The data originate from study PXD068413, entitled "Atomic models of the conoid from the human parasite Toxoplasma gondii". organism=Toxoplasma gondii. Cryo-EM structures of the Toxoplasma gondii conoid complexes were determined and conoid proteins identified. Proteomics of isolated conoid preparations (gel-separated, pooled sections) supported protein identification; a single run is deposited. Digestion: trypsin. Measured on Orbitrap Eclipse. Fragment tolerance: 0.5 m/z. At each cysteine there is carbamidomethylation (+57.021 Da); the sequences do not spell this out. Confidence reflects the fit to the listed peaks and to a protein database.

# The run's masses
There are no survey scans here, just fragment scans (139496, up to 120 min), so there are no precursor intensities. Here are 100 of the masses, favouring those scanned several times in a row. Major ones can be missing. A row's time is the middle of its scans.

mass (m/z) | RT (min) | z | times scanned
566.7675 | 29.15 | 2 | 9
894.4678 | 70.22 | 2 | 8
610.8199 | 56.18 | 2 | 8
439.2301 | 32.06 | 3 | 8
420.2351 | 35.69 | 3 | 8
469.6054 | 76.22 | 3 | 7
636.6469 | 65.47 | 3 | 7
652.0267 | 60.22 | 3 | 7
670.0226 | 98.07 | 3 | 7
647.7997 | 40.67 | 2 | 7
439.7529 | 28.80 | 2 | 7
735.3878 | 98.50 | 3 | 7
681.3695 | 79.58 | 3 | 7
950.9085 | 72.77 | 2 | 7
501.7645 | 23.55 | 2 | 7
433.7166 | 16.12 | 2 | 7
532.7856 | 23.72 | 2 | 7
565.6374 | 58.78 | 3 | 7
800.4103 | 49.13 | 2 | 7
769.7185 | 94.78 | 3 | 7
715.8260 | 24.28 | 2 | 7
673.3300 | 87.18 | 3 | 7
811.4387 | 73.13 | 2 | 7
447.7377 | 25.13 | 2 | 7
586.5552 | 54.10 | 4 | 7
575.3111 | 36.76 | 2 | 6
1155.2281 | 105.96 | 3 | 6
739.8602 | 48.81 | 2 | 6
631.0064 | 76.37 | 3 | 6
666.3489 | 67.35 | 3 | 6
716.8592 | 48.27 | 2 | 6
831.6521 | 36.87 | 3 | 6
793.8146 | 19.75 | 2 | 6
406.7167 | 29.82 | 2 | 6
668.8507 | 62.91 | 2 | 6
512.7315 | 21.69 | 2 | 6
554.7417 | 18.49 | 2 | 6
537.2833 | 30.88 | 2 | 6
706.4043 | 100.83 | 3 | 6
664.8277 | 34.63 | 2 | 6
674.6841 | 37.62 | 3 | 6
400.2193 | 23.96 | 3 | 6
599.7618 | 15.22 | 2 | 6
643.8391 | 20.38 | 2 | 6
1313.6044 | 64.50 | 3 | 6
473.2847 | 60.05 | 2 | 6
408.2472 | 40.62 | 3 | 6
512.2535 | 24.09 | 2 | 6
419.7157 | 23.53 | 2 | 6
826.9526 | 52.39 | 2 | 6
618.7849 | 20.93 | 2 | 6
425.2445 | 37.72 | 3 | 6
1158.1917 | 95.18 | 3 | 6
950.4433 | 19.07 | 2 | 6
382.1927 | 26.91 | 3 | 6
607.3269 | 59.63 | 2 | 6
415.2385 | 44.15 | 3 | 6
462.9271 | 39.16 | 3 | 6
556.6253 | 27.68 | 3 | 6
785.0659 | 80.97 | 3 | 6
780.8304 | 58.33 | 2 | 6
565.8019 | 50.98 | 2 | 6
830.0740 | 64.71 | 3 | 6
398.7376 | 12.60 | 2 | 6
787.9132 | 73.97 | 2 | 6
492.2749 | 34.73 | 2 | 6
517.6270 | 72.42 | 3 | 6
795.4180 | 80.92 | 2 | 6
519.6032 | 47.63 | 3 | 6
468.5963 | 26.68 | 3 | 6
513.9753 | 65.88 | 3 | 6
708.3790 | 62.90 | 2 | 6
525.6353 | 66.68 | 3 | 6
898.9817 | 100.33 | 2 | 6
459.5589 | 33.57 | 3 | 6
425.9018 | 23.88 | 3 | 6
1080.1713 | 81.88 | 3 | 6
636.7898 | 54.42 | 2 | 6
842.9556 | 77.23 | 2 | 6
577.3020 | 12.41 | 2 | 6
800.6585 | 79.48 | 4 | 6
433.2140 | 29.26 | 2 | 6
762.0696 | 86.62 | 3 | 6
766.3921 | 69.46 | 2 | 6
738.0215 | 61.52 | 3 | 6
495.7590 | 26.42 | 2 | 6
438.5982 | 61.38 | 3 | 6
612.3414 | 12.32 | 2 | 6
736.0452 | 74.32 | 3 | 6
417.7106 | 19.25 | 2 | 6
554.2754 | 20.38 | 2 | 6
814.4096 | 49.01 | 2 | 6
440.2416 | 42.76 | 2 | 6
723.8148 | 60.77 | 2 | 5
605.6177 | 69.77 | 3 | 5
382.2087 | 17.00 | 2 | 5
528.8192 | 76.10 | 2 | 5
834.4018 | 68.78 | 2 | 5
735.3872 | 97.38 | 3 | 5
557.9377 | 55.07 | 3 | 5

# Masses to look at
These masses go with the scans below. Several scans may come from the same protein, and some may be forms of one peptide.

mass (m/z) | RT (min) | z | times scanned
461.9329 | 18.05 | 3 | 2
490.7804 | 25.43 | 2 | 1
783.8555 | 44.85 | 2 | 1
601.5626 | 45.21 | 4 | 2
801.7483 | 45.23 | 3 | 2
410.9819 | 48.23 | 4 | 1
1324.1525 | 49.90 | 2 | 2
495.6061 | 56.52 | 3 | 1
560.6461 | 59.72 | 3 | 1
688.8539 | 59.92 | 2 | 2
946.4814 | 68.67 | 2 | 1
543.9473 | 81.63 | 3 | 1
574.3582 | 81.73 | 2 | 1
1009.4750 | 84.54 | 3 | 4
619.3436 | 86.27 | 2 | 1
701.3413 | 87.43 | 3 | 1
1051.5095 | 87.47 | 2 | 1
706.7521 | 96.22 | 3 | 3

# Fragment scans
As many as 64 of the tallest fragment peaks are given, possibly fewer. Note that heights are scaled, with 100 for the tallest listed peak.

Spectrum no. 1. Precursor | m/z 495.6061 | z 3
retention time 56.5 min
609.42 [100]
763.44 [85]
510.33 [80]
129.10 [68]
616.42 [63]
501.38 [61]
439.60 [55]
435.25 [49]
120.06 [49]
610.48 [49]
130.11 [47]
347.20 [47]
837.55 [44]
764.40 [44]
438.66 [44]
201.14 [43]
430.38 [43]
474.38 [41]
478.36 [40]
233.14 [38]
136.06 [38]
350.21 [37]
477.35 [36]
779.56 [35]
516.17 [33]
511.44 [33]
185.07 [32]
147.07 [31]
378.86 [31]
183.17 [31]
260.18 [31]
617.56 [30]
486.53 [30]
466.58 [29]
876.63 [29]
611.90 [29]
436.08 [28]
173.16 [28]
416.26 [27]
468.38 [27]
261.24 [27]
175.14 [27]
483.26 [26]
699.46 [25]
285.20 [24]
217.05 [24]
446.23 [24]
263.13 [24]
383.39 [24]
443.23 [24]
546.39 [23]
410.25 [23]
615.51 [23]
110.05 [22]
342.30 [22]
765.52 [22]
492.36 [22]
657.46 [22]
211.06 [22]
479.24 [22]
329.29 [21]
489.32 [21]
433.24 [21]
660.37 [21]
Annotated peaks: 147.07 is y1+; 260.18 is y2+; 347.20 is y3+; 510.33 is y4+; 609.42 is y5+; 837.55 is y7+; 329.29 is b3+; 430.38 is b4+; 501.38 is b5+; 763.44 is b7+; 876.63 is b8+; 438.66 is b8++; 492.36 is y4-H2O+; 136.06 is Imm-Y; 511.44 is y4+ isotope; 610.48 is y5+ isotope; 764.40 is b7+ isotope
Likeliest peptide: KTVTAM[Oxidation]DIVYSLK (0.99)

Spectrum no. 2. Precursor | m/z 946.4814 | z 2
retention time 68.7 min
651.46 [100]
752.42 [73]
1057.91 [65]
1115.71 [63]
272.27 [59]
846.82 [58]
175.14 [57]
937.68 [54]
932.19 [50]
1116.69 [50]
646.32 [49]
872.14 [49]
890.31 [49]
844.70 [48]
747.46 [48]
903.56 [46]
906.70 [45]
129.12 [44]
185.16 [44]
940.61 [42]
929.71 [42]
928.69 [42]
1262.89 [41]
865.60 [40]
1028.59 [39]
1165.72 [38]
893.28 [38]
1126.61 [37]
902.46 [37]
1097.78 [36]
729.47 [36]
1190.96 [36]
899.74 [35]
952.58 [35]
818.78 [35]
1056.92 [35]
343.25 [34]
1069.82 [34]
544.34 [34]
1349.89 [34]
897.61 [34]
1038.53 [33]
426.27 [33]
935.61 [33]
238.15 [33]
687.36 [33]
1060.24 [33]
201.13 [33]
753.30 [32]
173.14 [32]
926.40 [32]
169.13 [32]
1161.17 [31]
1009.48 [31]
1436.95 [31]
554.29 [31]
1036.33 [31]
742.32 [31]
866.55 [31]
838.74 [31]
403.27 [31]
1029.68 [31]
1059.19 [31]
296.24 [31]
Annotated peaks: 175.14 is y1+; 272.27 is y2+; 426.27 is y4+; 554.29 is y5+; 651.46 is y6+; 752.42 is y7+; 865.60 is y8+; 1028.59 is y9+; 1115.71 is y10+; 1262.89 is y11+; 1349.89 is y12+; 1436.95 is y13+; 890.31 is y17++; 201.13 is b2+; 173.14 is a2+; 937.68 is prec-H2O++; 753.30 is y7+ isotope; 1029.68 is y9+ isotope; 1116.69 is y10+ isotope
Likeliest peptide: LSPSASSFSYLTPQGPPR (0.99)

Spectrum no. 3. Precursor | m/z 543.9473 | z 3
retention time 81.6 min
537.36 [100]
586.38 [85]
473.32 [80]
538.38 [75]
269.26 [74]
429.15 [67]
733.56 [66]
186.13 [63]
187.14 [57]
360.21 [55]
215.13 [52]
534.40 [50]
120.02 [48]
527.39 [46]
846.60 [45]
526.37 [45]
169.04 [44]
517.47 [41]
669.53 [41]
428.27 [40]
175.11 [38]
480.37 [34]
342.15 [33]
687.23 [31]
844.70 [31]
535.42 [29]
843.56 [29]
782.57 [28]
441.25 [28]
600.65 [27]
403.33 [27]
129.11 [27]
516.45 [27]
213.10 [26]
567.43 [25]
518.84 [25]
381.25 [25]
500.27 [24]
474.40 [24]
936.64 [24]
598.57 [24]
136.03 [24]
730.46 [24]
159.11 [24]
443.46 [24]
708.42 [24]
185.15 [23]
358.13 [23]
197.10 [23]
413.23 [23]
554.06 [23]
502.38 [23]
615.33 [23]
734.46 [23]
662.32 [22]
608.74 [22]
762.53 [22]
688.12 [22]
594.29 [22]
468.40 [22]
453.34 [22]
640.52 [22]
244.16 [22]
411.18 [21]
Annotated peaks: 175.11 is y1+; 360.21 is y3+; 473.32 is y4+; 586.38 is y5+; 733.56 is y6+; 846.60 is y7+; 687.23 is y12++; 186.13 is b2+; 169.04 is b2-NH3+; 441.25 is a5+; 474.40 is y4+ isotope; 734.46 is y6+ isotope
Likeliest peptide: ANAPDESVLM[Oxidation]LLNAR (0.99)

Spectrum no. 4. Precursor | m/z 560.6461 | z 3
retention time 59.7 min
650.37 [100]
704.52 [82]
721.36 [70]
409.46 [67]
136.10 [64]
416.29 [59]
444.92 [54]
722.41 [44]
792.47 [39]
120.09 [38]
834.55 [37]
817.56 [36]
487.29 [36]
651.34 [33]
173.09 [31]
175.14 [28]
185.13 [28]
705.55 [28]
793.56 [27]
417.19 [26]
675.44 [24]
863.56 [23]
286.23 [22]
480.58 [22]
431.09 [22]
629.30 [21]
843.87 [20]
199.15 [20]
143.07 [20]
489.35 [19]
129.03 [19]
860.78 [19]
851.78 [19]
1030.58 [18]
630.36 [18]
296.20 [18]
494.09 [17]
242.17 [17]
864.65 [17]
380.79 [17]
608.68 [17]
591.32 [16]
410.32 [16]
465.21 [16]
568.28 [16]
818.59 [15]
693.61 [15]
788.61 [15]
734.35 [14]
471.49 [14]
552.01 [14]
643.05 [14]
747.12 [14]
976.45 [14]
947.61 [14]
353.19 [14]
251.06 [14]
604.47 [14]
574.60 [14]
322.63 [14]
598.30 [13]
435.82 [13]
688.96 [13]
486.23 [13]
Annotated peaks: 175.14 is y1+; 416.29 is y4+; 487.29 is y5+; 650.37 is y6+; 721.36 is y7+; 792.47 is y8+; 863.56 is y9+; 976.45 is y10+; 591.32 is b6+; 296.20 is b6++; 704.52 is b7+; 817.56 is b8+; 409.46 is b8++; 444.92 is b9++; 480.58 is b10++; 1030.58 is b11+; 435.82 is b9-H2O++; 471.49 is b10-H2O++; 136.10 is Imm-Y; 651.34 is y6+ isotope; 705.55 is b7+ isotope; 818.59 is b8+ isotope
Likeliest peptide: LHVGSPILAAAYAPGSR (0.99)

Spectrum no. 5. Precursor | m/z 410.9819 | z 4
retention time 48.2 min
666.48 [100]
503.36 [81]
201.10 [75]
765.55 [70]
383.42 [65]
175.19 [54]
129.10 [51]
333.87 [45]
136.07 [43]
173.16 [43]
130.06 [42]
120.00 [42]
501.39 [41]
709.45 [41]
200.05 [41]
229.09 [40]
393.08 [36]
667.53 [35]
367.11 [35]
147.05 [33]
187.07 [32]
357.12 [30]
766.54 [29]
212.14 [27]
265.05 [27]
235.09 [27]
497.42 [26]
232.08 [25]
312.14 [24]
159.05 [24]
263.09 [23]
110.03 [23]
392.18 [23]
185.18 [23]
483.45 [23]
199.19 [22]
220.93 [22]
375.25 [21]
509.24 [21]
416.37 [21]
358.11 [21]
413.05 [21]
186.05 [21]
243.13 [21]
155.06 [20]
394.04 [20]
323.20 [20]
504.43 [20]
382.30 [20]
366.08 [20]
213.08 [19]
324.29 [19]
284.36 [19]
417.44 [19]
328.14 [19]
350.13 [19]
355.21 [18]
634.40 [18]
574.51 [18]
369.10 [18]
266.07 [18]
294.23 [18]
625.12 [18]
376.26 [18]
Relative to scan 1, the neutral mass is about 156.10 Da heavier. Shared peaks include scan 1's b5+. Shifted by that mass: scan 1's y2+ to 416.37 (y3+ here), y3+ to 503.36 (y4+ here), y4+ to 666.48 (y5+ here), y5+ to 765.55 (y6+ here).
Annotated peaks: 175.19 is y1+; 416.37 is y3+; 503.36 is y4+; 666.48 is y5+; 333.87 is y5++; 765.55 is y6+; 383.42 is y6++; 497.42 is y8++; 501.39 is b5+; 382.30 is b7++; 136.07 is Imm-Y; 504.43 is y4+ isotope; 667.53 is y5+ isotope; 766.54 is y6+ isotope
Likeliest peptide: KTVTAM[Oxidation]DIVYSLKR (0.99)

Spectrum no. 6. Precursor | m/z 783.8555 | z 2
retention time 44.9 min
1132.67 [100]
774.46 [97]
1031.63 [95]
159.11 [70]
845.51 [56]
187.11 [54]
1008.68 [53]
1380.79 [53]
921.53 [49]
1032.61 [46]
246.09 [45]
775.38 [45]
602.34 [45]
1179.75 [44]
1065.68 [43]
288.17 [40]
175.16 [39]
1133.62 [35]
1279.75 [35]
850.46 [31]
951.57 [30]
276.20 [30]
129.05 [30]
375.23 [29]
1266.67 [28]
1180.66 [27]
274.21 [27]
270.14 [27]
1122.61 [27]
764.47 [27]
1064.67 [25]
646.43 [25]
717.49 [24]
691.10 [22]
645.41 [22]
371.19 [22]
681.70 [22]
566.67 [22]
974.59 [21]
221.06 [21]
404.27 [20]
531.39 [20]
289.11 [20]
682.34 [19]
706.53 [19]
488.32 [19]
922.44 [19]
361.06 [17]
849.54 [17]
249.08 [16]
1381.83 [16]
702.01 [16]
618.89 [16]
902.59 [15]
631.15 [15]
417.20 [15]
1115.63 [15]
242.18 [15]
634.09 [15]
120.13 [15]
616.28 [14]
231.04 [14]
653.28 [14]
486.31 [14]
Annotated peaks: 175.16 is y1+; 246.09 is y2+; 361.06 is y3+; 531.39 is y5+; 645.41 is y6+; 774.46 is y7+; 845.51 is y8+; 974.59 is y9+; 1031.63 is y10+; 1132.67 is y11+; 1279.75 is y12+; 1380.79 is y13+; 691.10 is y13++; 187.11 is b2+; 288.17 is b3+; 1115.63 is y11-NH3+; 270.14 is b3-H2O+; 417.20 is b4-H2O+; 159.11 is a2+; 120.13 is Imm-F; 1032.61 is y10+ isotope; 1133.62 is y11+ isotope; 1381.83 is y13+ isotope
Likeliest peptide: GETFTGEAENAVDAR (0.99)

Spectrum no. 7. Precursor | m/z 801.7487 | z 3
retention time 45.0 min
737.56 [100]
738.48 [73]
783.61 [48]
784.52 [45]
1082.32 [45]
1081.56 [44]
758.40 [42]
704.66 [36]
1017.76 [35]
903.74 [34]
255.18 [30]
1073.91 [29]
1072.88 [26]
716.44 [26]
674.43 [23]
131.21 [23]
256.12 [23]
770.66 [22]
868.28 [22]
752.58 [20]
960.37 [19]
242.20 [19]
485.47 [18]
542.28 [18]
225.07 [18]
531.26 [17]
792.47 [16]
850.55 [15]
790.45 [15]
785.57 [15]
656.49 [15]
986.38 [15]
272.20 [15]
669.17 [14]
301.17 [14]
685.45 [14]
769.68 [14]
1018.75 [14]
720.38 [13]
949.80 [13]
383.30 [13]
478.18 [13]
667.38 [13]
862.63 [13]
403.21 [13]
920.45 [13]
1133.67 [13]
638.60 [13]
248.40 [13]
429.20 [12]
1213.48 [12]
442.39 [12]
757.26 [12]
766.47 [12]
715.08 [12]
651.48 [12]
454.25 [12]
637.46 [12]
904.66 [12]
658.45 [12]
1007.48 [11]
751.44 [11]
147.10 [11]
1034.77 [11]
Annotated peaks: 147.10 is y1+; 248.40 is y2+; 920.45 is y9+; 704.66 is y13++; 868.28 is y16++; 903.74 is y17++; 960.37 is y18++; 1017.76 is y19++; 1081.56 is y20++; 242.20 is b2+; 669.17 is b6+; 685.45 is b12++; 225.07 is b2-NH3+; 751.44 is b7-NH3+; 1133.67 is y11+ or b10+
Likeliest peptide: LQQDLAVIDHHVNSTQAADVTK (0.99)

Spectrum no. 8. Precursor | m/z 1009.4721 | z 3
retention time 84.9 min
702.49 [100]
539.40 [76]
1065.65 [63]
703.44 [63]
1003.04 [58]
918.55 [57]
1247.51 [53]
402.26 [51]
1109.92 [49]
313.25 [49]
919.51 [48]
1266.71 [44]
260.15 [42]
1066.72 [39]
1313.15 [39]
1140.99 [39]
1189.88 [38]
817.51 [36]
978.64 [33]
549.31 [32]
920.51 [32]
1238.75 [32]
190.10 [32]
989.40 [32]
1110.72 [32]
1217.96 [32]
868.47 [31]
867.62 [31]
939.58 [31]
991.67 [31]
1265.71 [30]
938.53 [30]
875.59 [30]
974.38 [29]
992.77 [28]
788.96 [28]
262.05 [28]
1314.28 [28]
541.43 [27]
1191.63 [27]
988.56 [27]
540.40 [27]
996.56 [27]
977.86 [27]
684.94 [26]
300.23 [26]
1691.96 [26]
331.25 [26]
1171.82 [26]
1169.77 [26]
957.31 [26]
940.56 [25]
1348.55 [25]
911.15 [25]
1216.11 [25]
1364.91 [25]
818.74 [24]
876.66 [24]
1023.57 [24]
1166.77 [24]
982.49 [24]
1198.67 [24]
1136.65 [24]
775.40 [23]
Annotated peaks: none
Likeliest peptide: not identified

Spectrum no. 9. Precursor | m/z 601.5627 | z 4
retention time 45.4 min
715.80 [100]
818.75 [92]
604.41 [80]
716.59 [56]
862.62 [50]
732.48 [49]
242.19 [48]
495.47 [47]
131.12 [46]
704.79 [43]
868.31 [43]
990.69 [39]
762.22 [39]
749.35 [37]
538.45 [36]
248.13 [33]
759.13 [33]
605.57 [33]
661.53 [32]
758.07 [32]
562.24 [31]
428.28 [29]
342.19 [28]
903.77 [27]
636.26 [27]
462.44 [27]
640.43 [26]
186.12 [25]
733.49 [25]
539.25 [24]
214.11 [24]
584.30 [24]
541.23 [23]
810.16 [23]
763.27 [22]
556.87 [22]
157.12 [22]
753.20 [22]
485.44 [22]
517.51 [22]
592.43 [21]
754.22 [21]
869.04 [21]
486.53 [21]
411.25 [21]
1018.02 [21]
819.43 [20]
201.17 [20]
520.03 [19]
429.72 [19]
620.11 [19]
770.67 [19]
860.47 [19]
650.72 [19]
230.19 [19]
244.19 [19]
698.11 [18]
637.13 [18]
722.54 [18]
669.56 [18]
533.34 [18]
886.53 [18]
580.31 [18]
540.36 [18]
The same neutral mass as scan 7, at another charge and at about the same time. The peaks in common include that scan's b2+, b6+, y2+, y13++, y16++ and y17++.
Annotated peaks: 248.13 is y2+; 462.44 is y4+; 533.34 is y5+; 604.41 is y6+; 732.48 is y7+; 704.79 is y13++; 762.22 is y14++; 818.75 is y15++; 868.31 is y16++; 903.77 is y17++; 242.19 is b2+; 485.44 is b4+; 669.56 is b6+; 495.47 is b13+++; 230.19 is y2-H2O+; 580.31 is b5-H2O+; 214.11 is a2+; 342.19 is a3+; 636.26 is y12++ or b11++; 605.57 is y6+ isotope; 733.49 is y7+ isotope
Likeliest peptide: LQQDLAVIDHHVNSTQAADVTK (0.99)

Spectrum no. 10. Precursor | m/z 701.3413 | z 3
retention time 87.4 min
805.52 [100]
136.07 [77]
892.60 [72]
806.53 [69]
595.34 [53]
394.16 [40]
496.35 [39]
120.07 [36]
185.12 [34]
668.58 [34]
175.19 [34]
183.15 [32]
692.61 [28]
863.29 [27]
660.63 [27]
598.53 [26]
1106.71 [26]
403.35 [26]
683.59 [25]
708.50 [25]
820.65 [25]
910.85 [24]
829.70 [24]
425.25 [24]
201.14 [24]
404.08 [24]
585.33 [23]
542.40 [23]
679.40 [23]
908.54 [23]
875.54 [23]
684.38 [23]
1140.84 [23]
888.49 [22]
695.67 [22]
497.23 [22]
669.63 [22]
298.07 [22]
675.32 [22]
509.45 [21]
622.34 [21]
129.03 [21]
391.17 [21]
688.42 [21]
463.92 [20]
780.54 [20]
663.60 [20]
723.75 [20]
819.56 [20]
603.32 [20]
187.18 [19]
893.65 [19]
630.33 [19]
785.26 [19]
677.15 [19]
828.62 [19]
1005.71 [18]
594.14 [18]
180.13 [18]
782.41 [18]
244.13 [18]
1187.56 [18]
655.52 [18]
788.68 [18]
Annotated peaks: 175.19 is y1+; 496.35 is y4+; 595.34 is y5+; 708.50 is y6+; 805.52 is y7+; 403.35 is y7++; 892.60 is y8+; 1005.71 is y9+; 1106.71 is y10+; 603.32 is y11++; 394.16 is b3+; 782.41 is b7+; 875.54 is y8-NH3+; 695.67 is prec-H2O+++; 136.07 is Imm-Y; 893.65 is y8+ isotope
Likeliest peptide: DDYIGM[Oxidation]ADVTLSPIVYGTR (0.99)

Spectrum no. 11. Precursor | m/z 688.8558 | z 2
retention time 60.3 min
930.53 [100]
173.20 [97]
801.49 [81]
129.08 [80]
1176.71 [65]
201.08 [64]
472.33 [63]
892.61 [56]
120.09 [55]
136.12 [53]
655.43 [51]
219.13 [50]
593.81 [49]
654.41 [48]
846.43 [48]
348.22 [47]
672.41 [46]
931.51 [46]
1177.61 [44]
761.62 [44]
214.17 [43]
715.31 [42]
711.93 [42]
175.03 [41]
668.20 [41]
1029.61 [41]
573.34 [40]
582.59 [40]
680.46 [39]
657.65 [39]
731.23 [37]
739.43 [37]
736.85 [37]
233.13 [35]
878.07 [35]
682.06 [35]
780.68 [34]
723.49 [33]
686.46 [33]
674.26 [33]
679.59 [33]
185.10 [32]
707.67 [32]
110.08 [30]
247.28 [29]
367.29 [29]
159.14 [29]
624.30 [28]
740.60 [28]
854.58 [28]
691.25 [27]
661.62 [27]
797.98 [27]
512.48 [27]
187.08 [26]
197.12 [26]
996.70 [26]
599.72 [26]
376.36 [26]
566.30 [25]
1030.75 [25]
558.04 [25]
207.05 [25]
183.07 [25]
Annotated peaks: 472.33 is y4+; 573.34 is y5+; 686.46 is y6+; 801.49 is y7+; 930.53 is y8+; 1029.61 is y9+; 1176.71 is y10+; 201.08 is b2+; 348.22 is b3+; 691.25 is b6+; 183.07 is b2-H2O+; 173.20 is a2+; 120.09 is Imm-F; 931.51 is y8+ isotope; 1030.75 is y9+ isotope; 1177.61 is y10+ isotope
Likeliest peptide: TVFVEDLTPAER (0.99)

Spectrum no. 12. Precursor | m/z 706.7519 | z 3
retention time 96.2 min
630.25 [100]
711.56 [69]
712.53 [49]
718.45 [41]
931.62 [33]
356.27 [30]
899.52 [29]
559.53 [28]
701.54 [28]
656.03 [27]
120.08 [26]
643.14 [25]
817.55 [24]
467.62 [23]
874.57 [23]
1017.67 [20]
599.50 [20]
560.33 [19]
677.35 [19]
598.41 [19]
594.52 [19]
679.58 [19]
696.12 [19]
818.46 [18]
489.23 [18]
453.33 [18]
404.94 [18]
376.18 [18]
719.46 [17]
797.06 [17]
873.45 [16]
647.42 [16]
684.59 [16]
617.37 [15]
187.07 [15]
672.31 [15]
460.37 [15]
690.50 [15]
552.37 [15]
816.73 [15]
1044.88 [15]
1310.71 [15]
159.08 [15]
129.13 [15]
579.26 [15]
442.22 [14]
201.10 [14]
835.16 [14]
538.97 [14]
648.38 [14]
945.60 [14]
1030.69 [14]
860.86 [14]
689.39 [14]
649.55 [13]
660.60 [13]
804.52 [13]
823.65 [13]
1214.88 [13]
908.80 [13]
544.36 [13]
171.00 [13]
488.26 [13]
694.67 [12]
Annotated peaks: 376.18 is y4+; 489.23 is y5+; 560.33 is y6+; 647.42 is y7+; 718.45 is y8+; 817.55 is y9+; 1017.67 is y11+; 1310.71 is y14+; 656.03 is y14++; 598.41 is b6+; 711.56 is b7+; 356.27 is b7++; 404.94 is b8++; 453.33 is b9++; 129.13 is a1+; 719.46 is y8+ isotope
Likeliest peptide: RLSAAVLPPPVSLVASALGSGR (0.99)

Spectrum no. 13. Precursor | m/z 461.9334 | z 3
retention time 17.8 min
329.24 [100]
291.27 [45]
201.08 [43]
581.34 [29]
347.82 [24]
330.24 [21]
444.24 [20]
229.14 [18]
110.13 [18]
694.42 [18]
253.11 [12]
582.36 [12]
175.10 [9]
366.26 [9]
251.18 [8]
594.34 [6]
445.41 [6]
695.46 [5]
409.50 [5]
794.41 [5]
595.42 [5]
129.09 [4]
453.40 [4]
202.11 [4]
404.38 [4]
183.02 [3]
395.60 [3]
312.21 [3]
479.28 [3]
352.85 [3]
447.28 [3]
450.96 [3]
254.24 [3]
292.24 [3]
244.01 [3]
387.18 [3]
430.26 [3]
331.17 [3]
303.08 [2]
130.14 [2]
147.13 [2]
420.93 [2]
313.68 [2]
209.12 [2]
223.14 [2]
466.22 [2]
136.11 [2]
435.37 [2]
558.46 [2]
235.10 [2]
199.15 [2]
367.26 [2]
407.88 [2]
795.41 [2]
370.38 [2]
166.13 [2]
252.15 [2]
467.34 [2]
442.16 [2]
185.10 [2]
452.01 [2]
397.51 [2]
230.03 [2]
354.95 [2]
Annotated peaks: none
Likeliest peptide: no peptide assigned

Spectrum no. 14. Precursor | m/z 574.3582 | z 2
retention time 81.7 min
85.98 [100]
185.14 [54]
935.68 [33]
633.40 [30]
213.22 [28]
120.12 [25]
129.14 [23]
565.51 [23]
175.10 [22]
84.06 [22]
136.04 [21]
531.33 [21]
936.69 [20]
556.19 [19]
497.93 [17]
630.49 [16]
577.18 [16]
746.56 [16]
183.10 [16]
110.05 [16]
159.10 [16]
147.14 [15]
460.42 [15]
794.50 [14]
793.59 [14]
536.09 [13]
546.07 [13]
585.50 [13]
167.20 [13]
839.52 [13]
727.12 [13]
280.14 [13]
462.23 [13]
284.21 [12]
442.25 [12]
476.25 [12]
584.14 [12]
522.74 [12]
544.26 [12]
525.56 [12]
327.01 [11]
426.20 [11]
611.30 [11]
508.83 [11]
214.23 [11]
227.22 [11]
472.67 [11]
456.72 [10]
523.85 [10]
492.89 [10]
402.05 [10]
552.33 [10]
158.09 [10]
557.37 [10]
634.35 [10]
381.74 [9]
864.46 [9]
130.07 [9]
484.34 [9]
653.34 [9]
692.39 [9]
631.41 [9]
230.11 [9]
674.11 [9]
Annotated peaks: 147.14 is y1+; 460.42 is y4+; 531.33 is y5+; 630.49 is y6+; 793.59 is y7+; 864.46 is y8+; 935.68 is y9+; 213.22 is b2+; 284.21 is b3+; 129.14 is y1-H2O+; 185.14 is a2+; 565.51 is prec-H2O++; 136.04 is Imm-Y; 631.41 is y6+ isotope; 936.69 is y9+ isotope
Likeliest peptide: LVAAYVASLLK (0.99)

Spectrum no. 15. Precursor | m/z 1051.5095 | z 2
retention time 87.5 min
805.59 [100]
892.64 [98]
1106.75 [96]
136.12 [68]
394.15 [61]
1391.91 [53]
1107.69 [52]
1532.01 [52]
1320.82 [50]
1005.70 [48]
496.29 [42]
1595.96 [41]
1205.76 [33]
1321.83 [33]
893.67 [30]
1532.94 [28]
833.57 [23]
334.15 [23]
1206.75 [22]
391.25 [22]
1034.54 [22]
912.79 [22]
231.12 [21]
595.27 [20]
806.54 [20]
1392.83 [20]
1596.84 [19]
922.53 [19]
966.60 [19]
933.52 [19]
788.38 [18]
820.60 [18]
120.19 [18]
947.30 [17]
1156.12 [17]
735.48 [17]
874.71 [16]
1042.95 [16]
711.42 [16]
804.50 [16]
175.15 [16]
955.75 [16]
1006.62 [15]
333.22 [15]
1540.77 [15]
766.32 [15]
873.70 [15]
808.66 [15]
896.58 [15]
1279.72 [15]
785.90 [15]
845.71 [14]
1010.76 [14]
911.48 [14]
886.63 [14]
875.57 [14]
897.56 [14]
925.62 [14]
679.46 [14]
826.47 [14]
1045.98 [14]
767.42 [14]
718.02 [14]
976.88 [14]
The same neutral mass as scan 10, in a different charge state and at about the same time. Shared peaks include scan 10's b3+, y1+, y4+, y7+, y8+, y9+ and y10+.
Annotated peaks: 175.15 is y1+; 333.22 is y3+; 496.29 is y4+; 805.59 is y7+; 892.64 is y8+; 1005.70 is y9+; 1106.75 is y10+; 1205.76 is y11+; 1320.82 is y12+; 1391.91 is y13+; 1595.96 is y15+; 231.12 is b2+; 394.15 is b3+; 711.42 is b6+; 1279.72 is b12-H2O+; 1042.95 is prec-H2O++; 136.12 is Imm-Y; 806.54 is y7+ isotope; 893.67 is y8+ isotope; 1006.62 is y9+ isotope; 1107.69 is y10+ isotope; 1206.75 is y11+ isotope; 1321.83 is y12+ isotope; 1392.83 is y13+ isotope; 1596.84 is y15+ isotope
Likeliest peptide: DDYIGM[Oxidation]ADVTLSPIVYGTR (0.99)

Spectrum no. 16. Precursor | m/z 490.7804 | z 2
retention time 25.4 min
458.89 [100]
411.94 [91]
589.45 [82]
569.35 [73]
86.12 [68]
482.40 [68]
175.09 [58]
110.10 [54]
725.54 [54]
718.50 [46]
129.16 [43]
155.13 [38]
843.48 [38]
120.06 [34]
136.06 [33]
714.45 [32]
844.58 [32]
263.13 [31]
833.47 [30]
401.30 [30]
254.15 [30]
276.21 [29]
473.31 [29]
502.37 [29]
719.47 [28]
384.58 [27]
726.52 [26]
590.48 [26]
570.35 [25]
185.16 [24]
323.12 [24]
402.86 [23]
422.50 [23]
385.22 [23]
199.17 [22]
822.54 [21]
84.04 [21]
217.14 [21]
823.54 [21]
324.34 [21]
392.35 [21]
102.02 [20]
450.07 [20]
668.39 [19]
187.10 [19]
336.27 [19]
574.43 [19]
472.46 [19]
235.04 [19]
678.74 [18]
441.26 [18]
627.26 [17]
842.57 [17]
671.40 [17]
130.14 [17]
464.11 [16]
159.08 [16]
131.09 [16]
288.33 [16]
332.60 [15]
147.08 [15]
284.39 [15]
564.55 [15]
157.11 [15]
Annotated peaks: 175.09 is y1+; 288.33 is y2+; 385.22 is y3+; 569.35 is y5+; 668.39 is y6+; 725.54 is y7+; 822.54 is y8+; 411.94 is y8++; 159.08 is b2+; 157.11 is y1-H2O+; 86.12 is Imm-L/I; 570.35 is y5+ isotope; 726.52 is y7+ isotope
Likeliest peptide: ASPGVSPPLR (0.99)

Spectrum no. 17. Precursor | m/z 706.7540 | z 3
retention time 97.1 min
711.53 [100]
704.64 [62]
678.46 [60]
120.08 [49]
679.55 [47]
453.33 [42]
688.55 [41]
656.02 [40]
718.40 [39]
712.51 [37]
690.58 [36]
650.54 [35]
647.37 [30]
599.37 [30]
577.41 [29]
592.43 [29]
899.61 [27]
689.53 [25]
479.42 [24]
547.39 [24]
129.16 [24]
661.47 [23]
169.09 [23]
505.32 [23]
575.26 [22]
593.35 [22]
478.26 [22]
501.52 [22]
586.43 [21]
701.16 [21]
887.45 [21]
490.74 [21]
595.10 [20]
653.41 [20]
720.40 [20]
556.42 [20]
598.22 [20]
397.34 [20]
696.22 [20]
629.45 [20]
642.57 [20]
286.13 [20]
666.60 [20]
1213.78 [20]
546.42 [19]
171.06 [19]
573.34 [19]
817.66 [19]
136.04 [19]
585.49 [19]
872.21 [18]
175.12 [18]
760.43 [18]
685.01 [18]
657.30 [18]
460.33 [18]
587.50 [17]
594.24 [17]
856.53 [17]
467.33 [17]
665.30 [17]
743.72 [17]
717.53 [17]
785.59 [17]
Same precursor as scan 12. Recurring here: scan 12's b7+, b9++, y7+, y8+, y9+ and y14++.
Annotated peaks: 175.12 is y1+; 647.37 is y7+; 718.40 is y8+; 817.66 is y9+; 1213.78 is y13+; 656.02 is y14++; 704.64 is y15++; 711.53 is b7+; 453.33 is b9++; 595.10 is b12++; 872.21 is b18++; 642.57 is b13-H2O++; 129.16 is a1+; 598.22 is b6+ or y13-H2O++; 712.51 is b7+ isotope
Likeliest peptide: RLSAAVLPPPVSLVASALGSGR (0.98)

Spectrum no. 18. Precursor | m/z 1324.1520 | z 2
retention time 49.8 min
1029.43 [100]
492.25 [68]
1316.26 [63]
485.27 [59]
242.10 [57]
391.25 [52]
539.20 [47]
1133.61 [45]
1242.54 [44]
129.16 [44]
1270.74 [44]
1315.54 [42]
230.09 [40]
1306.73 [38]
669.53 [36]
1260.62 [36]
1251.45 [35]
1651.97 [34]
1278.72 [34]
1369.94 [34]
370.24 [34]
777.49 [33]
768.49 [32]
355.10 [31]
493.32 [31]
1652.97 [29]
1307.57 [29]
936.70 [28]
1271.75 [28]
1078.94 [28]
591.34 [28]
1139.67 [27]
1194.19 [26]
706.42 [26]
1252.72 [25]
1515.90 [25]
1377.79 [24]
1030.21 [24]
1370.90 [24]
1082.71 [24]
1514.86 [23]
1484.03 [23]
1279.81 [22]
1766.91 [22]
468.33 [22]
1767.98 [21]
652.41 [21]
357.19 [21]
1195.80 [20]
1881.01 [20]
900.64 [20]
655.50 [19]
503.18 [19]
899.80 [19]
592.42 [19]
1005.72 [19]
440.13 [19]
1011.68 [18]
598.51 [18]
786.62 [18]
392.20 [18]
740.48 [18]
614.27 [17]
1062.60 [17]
Compared with scan 7, this peptide measures about 244.07 Da heavier. The peaks in common include that scan's b2+ and b6+. Moved by the same mass, divided by the ion's charge: that scan's y1+ to 391.25 (y3+ here), y2+ to 492.25 (y4+ here), y19++ to 1139.67 (y21++ here).
Annotated peaks: 391.25 is y3+; 492.25 is y4+; 591.34 is y5+; 706.42 is y6+; 777.49 is y7+; 1278.72 is y12+; 1377.79 is y13+; 1514.86 is y14+; 1651.97 is y15+; 1766.91 is y16+; 1139.67 is y21++; 242.10 is b2+; 370.24 is b3+; 485.27 is b4+; 598.51 is b5+; 669.53 is b6+; 768.49 is b7+; 1133.61 is b10+; 1270.74 is b11+; 900.64 is b16++; 468.33 is b4-NH3+; 652.41 is b6-NH3+; 1252.72 is b11-H2O+; 740.48 is a7+; 1315.54 is prec-H2O++; 392.20 is y3+ isotope; 493.32 is y4+ isotope; 1271.75 is b11+ isotope; 1279.81 is y12+ isotope; 1515.90 is y14+ isotope; 1652.97 is y15+ isotope; 1767.98 is y16+ isotope
Likeliest peptide: LQQDLAVIDHHVNSTQAADVTKDE (0.99)

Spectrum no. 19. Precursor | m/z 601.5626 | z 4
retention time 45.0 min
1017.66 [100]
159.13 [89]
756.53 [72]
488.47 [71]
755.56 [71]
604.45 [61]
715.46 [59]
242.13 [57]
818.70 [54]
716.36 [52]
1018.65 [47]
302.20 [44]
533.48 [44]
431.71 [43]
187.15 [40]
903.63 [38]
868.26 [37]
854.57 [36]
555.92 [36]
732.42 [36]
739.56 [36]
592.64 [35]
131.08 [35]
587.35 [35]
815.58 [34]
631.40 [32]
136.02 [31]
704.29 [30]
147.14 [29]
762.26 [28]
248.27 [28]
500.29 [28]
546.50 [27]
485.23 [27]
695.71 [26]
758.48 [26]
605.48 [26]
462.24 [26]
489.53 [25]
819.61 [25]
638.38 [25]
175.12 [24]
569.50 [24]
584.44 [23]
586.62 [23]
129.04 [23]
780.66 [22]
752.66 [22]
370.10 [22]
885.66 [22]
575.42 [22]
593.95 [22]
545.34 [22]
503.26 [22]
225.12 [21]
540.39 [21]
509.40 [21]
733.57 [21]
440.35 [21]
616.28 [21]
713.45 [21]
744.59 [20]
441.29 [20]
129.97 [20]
Same precursor as scan 9 and at about the same time. Shared peaks include scan 9's y4+, y5+, y6+, y7+, y14++, y15++, y16++ and y17++.
Annotated peaks: 147.14 is y1+; 248.27 is y2+; 462.24 is y4+; 533.48 is y5+; 604.45 is y6+; 732.42 is y7+; 704.29 is y13++; 762.26 is y14++; 818.70 is y15++; 868.26 is y16++; 903.63 is y17++; 1017.66 is y19++; 242.13 is b2+; 370.10 is b3+; 485.23 is b4+; 225.12 is b2-NH3+; 605.48 is y6+ isotope; 733.57 is y7+ isotope
Likeliest peptide: LQQDLAVIDHHVNSTQAADVTK (0.99)

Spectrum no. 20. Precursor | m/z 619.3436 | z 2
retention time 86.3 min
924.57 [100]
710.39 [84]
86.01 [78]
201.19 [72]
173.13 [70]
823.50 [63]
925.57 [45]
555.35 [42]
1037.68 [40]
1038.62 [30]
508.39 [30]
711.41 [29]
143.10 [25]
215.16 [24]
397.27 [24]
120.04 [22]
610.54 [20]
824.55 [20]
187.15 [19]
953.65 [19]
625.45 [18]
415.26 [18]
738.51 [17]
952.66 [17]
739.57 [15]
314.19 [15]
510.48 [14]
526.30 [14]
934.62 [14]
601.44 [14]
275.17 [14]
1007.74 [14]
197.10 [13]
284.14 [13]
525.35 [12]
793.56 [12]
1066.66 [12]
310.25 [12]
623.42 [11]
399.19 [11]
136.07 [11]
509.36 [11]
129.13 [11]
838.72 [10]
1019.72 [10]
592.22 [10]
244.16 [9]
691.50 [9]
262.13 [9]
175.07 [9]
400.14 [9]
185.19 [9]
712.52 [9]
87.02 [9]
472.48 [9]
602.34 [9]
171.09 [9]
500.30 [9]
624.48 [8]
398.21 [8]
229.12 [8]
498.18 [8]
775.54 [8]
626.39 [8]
Annotated peaks: 175.07 is y1+; 262.13 is y2+; 508.39 is y4+; 623.42 is y5+; 710.39 is y6+; 823.50 is y7+; 924.57 is y8+; 1037.68 is y9+; 201.19 is b2+; 314.19 is b3+; 415.26 is b4+; 244.16 is y2-H2O+; 397.27 is b4-H2O+; 173.13 is a2+; 510.48 is b5-H2O+ or y9-H2O++; 610.54 is prec-H2O++; 86.01 is Imm-L/I; 120.04 is Imm-F; 398.21 is b4-H2O+ isotope; 509.36 is y4+ isotope; 711.41 is y6+ isotope; 824.55 is y7+ isotope; 925.57 is y8+ isotope; 1038.62 is y9+ isotope
Likeliest peptide: SLLTLSDVFSR (0.99)

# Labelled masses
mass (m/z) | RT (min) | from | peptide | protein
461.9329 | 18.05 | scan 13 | not assigned | -
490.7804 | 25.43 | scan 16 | ASPGVSPPLR | WD domain, G-beta repeat-containing protein (A0A7J6JY28)
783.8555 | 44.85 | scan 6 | GETFTGEAENAVDAR | WD domain, G-beta repeat-containing protein (A0A7J6JY28)
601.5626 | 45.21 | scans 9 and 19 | LQQDLAVIDHHVNSTQAADVTK | Uncharacterized protein (A0A125YXK6)
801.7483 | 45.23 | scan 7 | LQQDLAVIDHHVNSTQAADVTK | Uncharacterized protein (A0A125YXK6)
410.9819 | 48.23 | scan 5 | KTVTAM[Oxidation]DIVYSLKR | Histone H4 (A0A125YHU4)
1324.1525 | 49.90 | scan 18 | LQQDLAVIDHHVNSTQAADVTKDE | Uncharacterized protein (A0A125YXK6)
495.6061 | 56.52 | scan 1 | KTVTAM[Oxidation]DIVYSLK | Histone H4 (A0A125YHU4)
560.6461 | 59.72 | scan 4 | LHVGSPILAAAYAPGSR | WD domain, G-beta repeat-containing protein (A0A7J6JY28)
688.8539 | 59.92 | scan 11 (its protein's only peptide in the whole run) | TVFVEDLTPAER | Ubiquitin carboxyl-terminal hydrolase (A0A125YG10) (rests on one peptide)
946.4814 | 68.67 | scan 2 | LSPSASSFSYLTPQGPPR | Myosin I (S8F673)
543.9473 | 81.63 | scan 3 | ANAPDESVLM[Oxidation]LLNAR | WD domain, G-beta repeat-containing protein (A0A7J6JY28)
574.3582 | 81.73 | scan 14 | LVAAYVASLLK | Myosin I (S8F673)
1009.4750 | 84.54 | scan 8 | not assigned | -
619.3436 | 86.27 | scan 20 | SLLTLSDVFSR | Uncharacterized protein (S8G3R6)
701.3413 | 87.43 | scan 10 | DDYIGM[Oxidation]ADVTLSPIVYGTR | Elicitor-responsive protein, putative (S8GEC0)
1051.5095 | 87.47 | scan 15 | DDYIGM[Oxidation]ADVTLSPIVYGTR | Elicitor-responsive protein, putative (S8GEC0)
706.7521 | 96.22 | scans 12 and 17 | RLSAAVLPPPVSLVASALGSGR | WD domain, G-beta repeat-containing protein (A0A7J6JY28)

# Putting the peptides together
- Scans 1 and 5: 2 peptides of Histone H4 (TGME49_239260, A0A125YHU4). These scans cover residues 80-93 of its 103 residues.
- Scans 2 and 14: 2 peptides of Myosin I (TGME49_230980, S8F673). These scans cover residues 390-407 and 1505-1515 of its 1821 residues.
- Scans 3, 4, 6, 12, 16 and 17: 5 peptides of WD domain, G-beta repeat-containing protein (TGRH88_054010, A0A7J6JY28). These scans cover residues 160-174, 247-263, 427-448, 677-686 and 1232-1246 of its 1462 residues.
- Scans 7, 9, 18 and 19: 2 peptides of Uncharacterized protein (TGME49_252630, A0A125YXK6). These scans cover residues 113-136 of its 136 residues.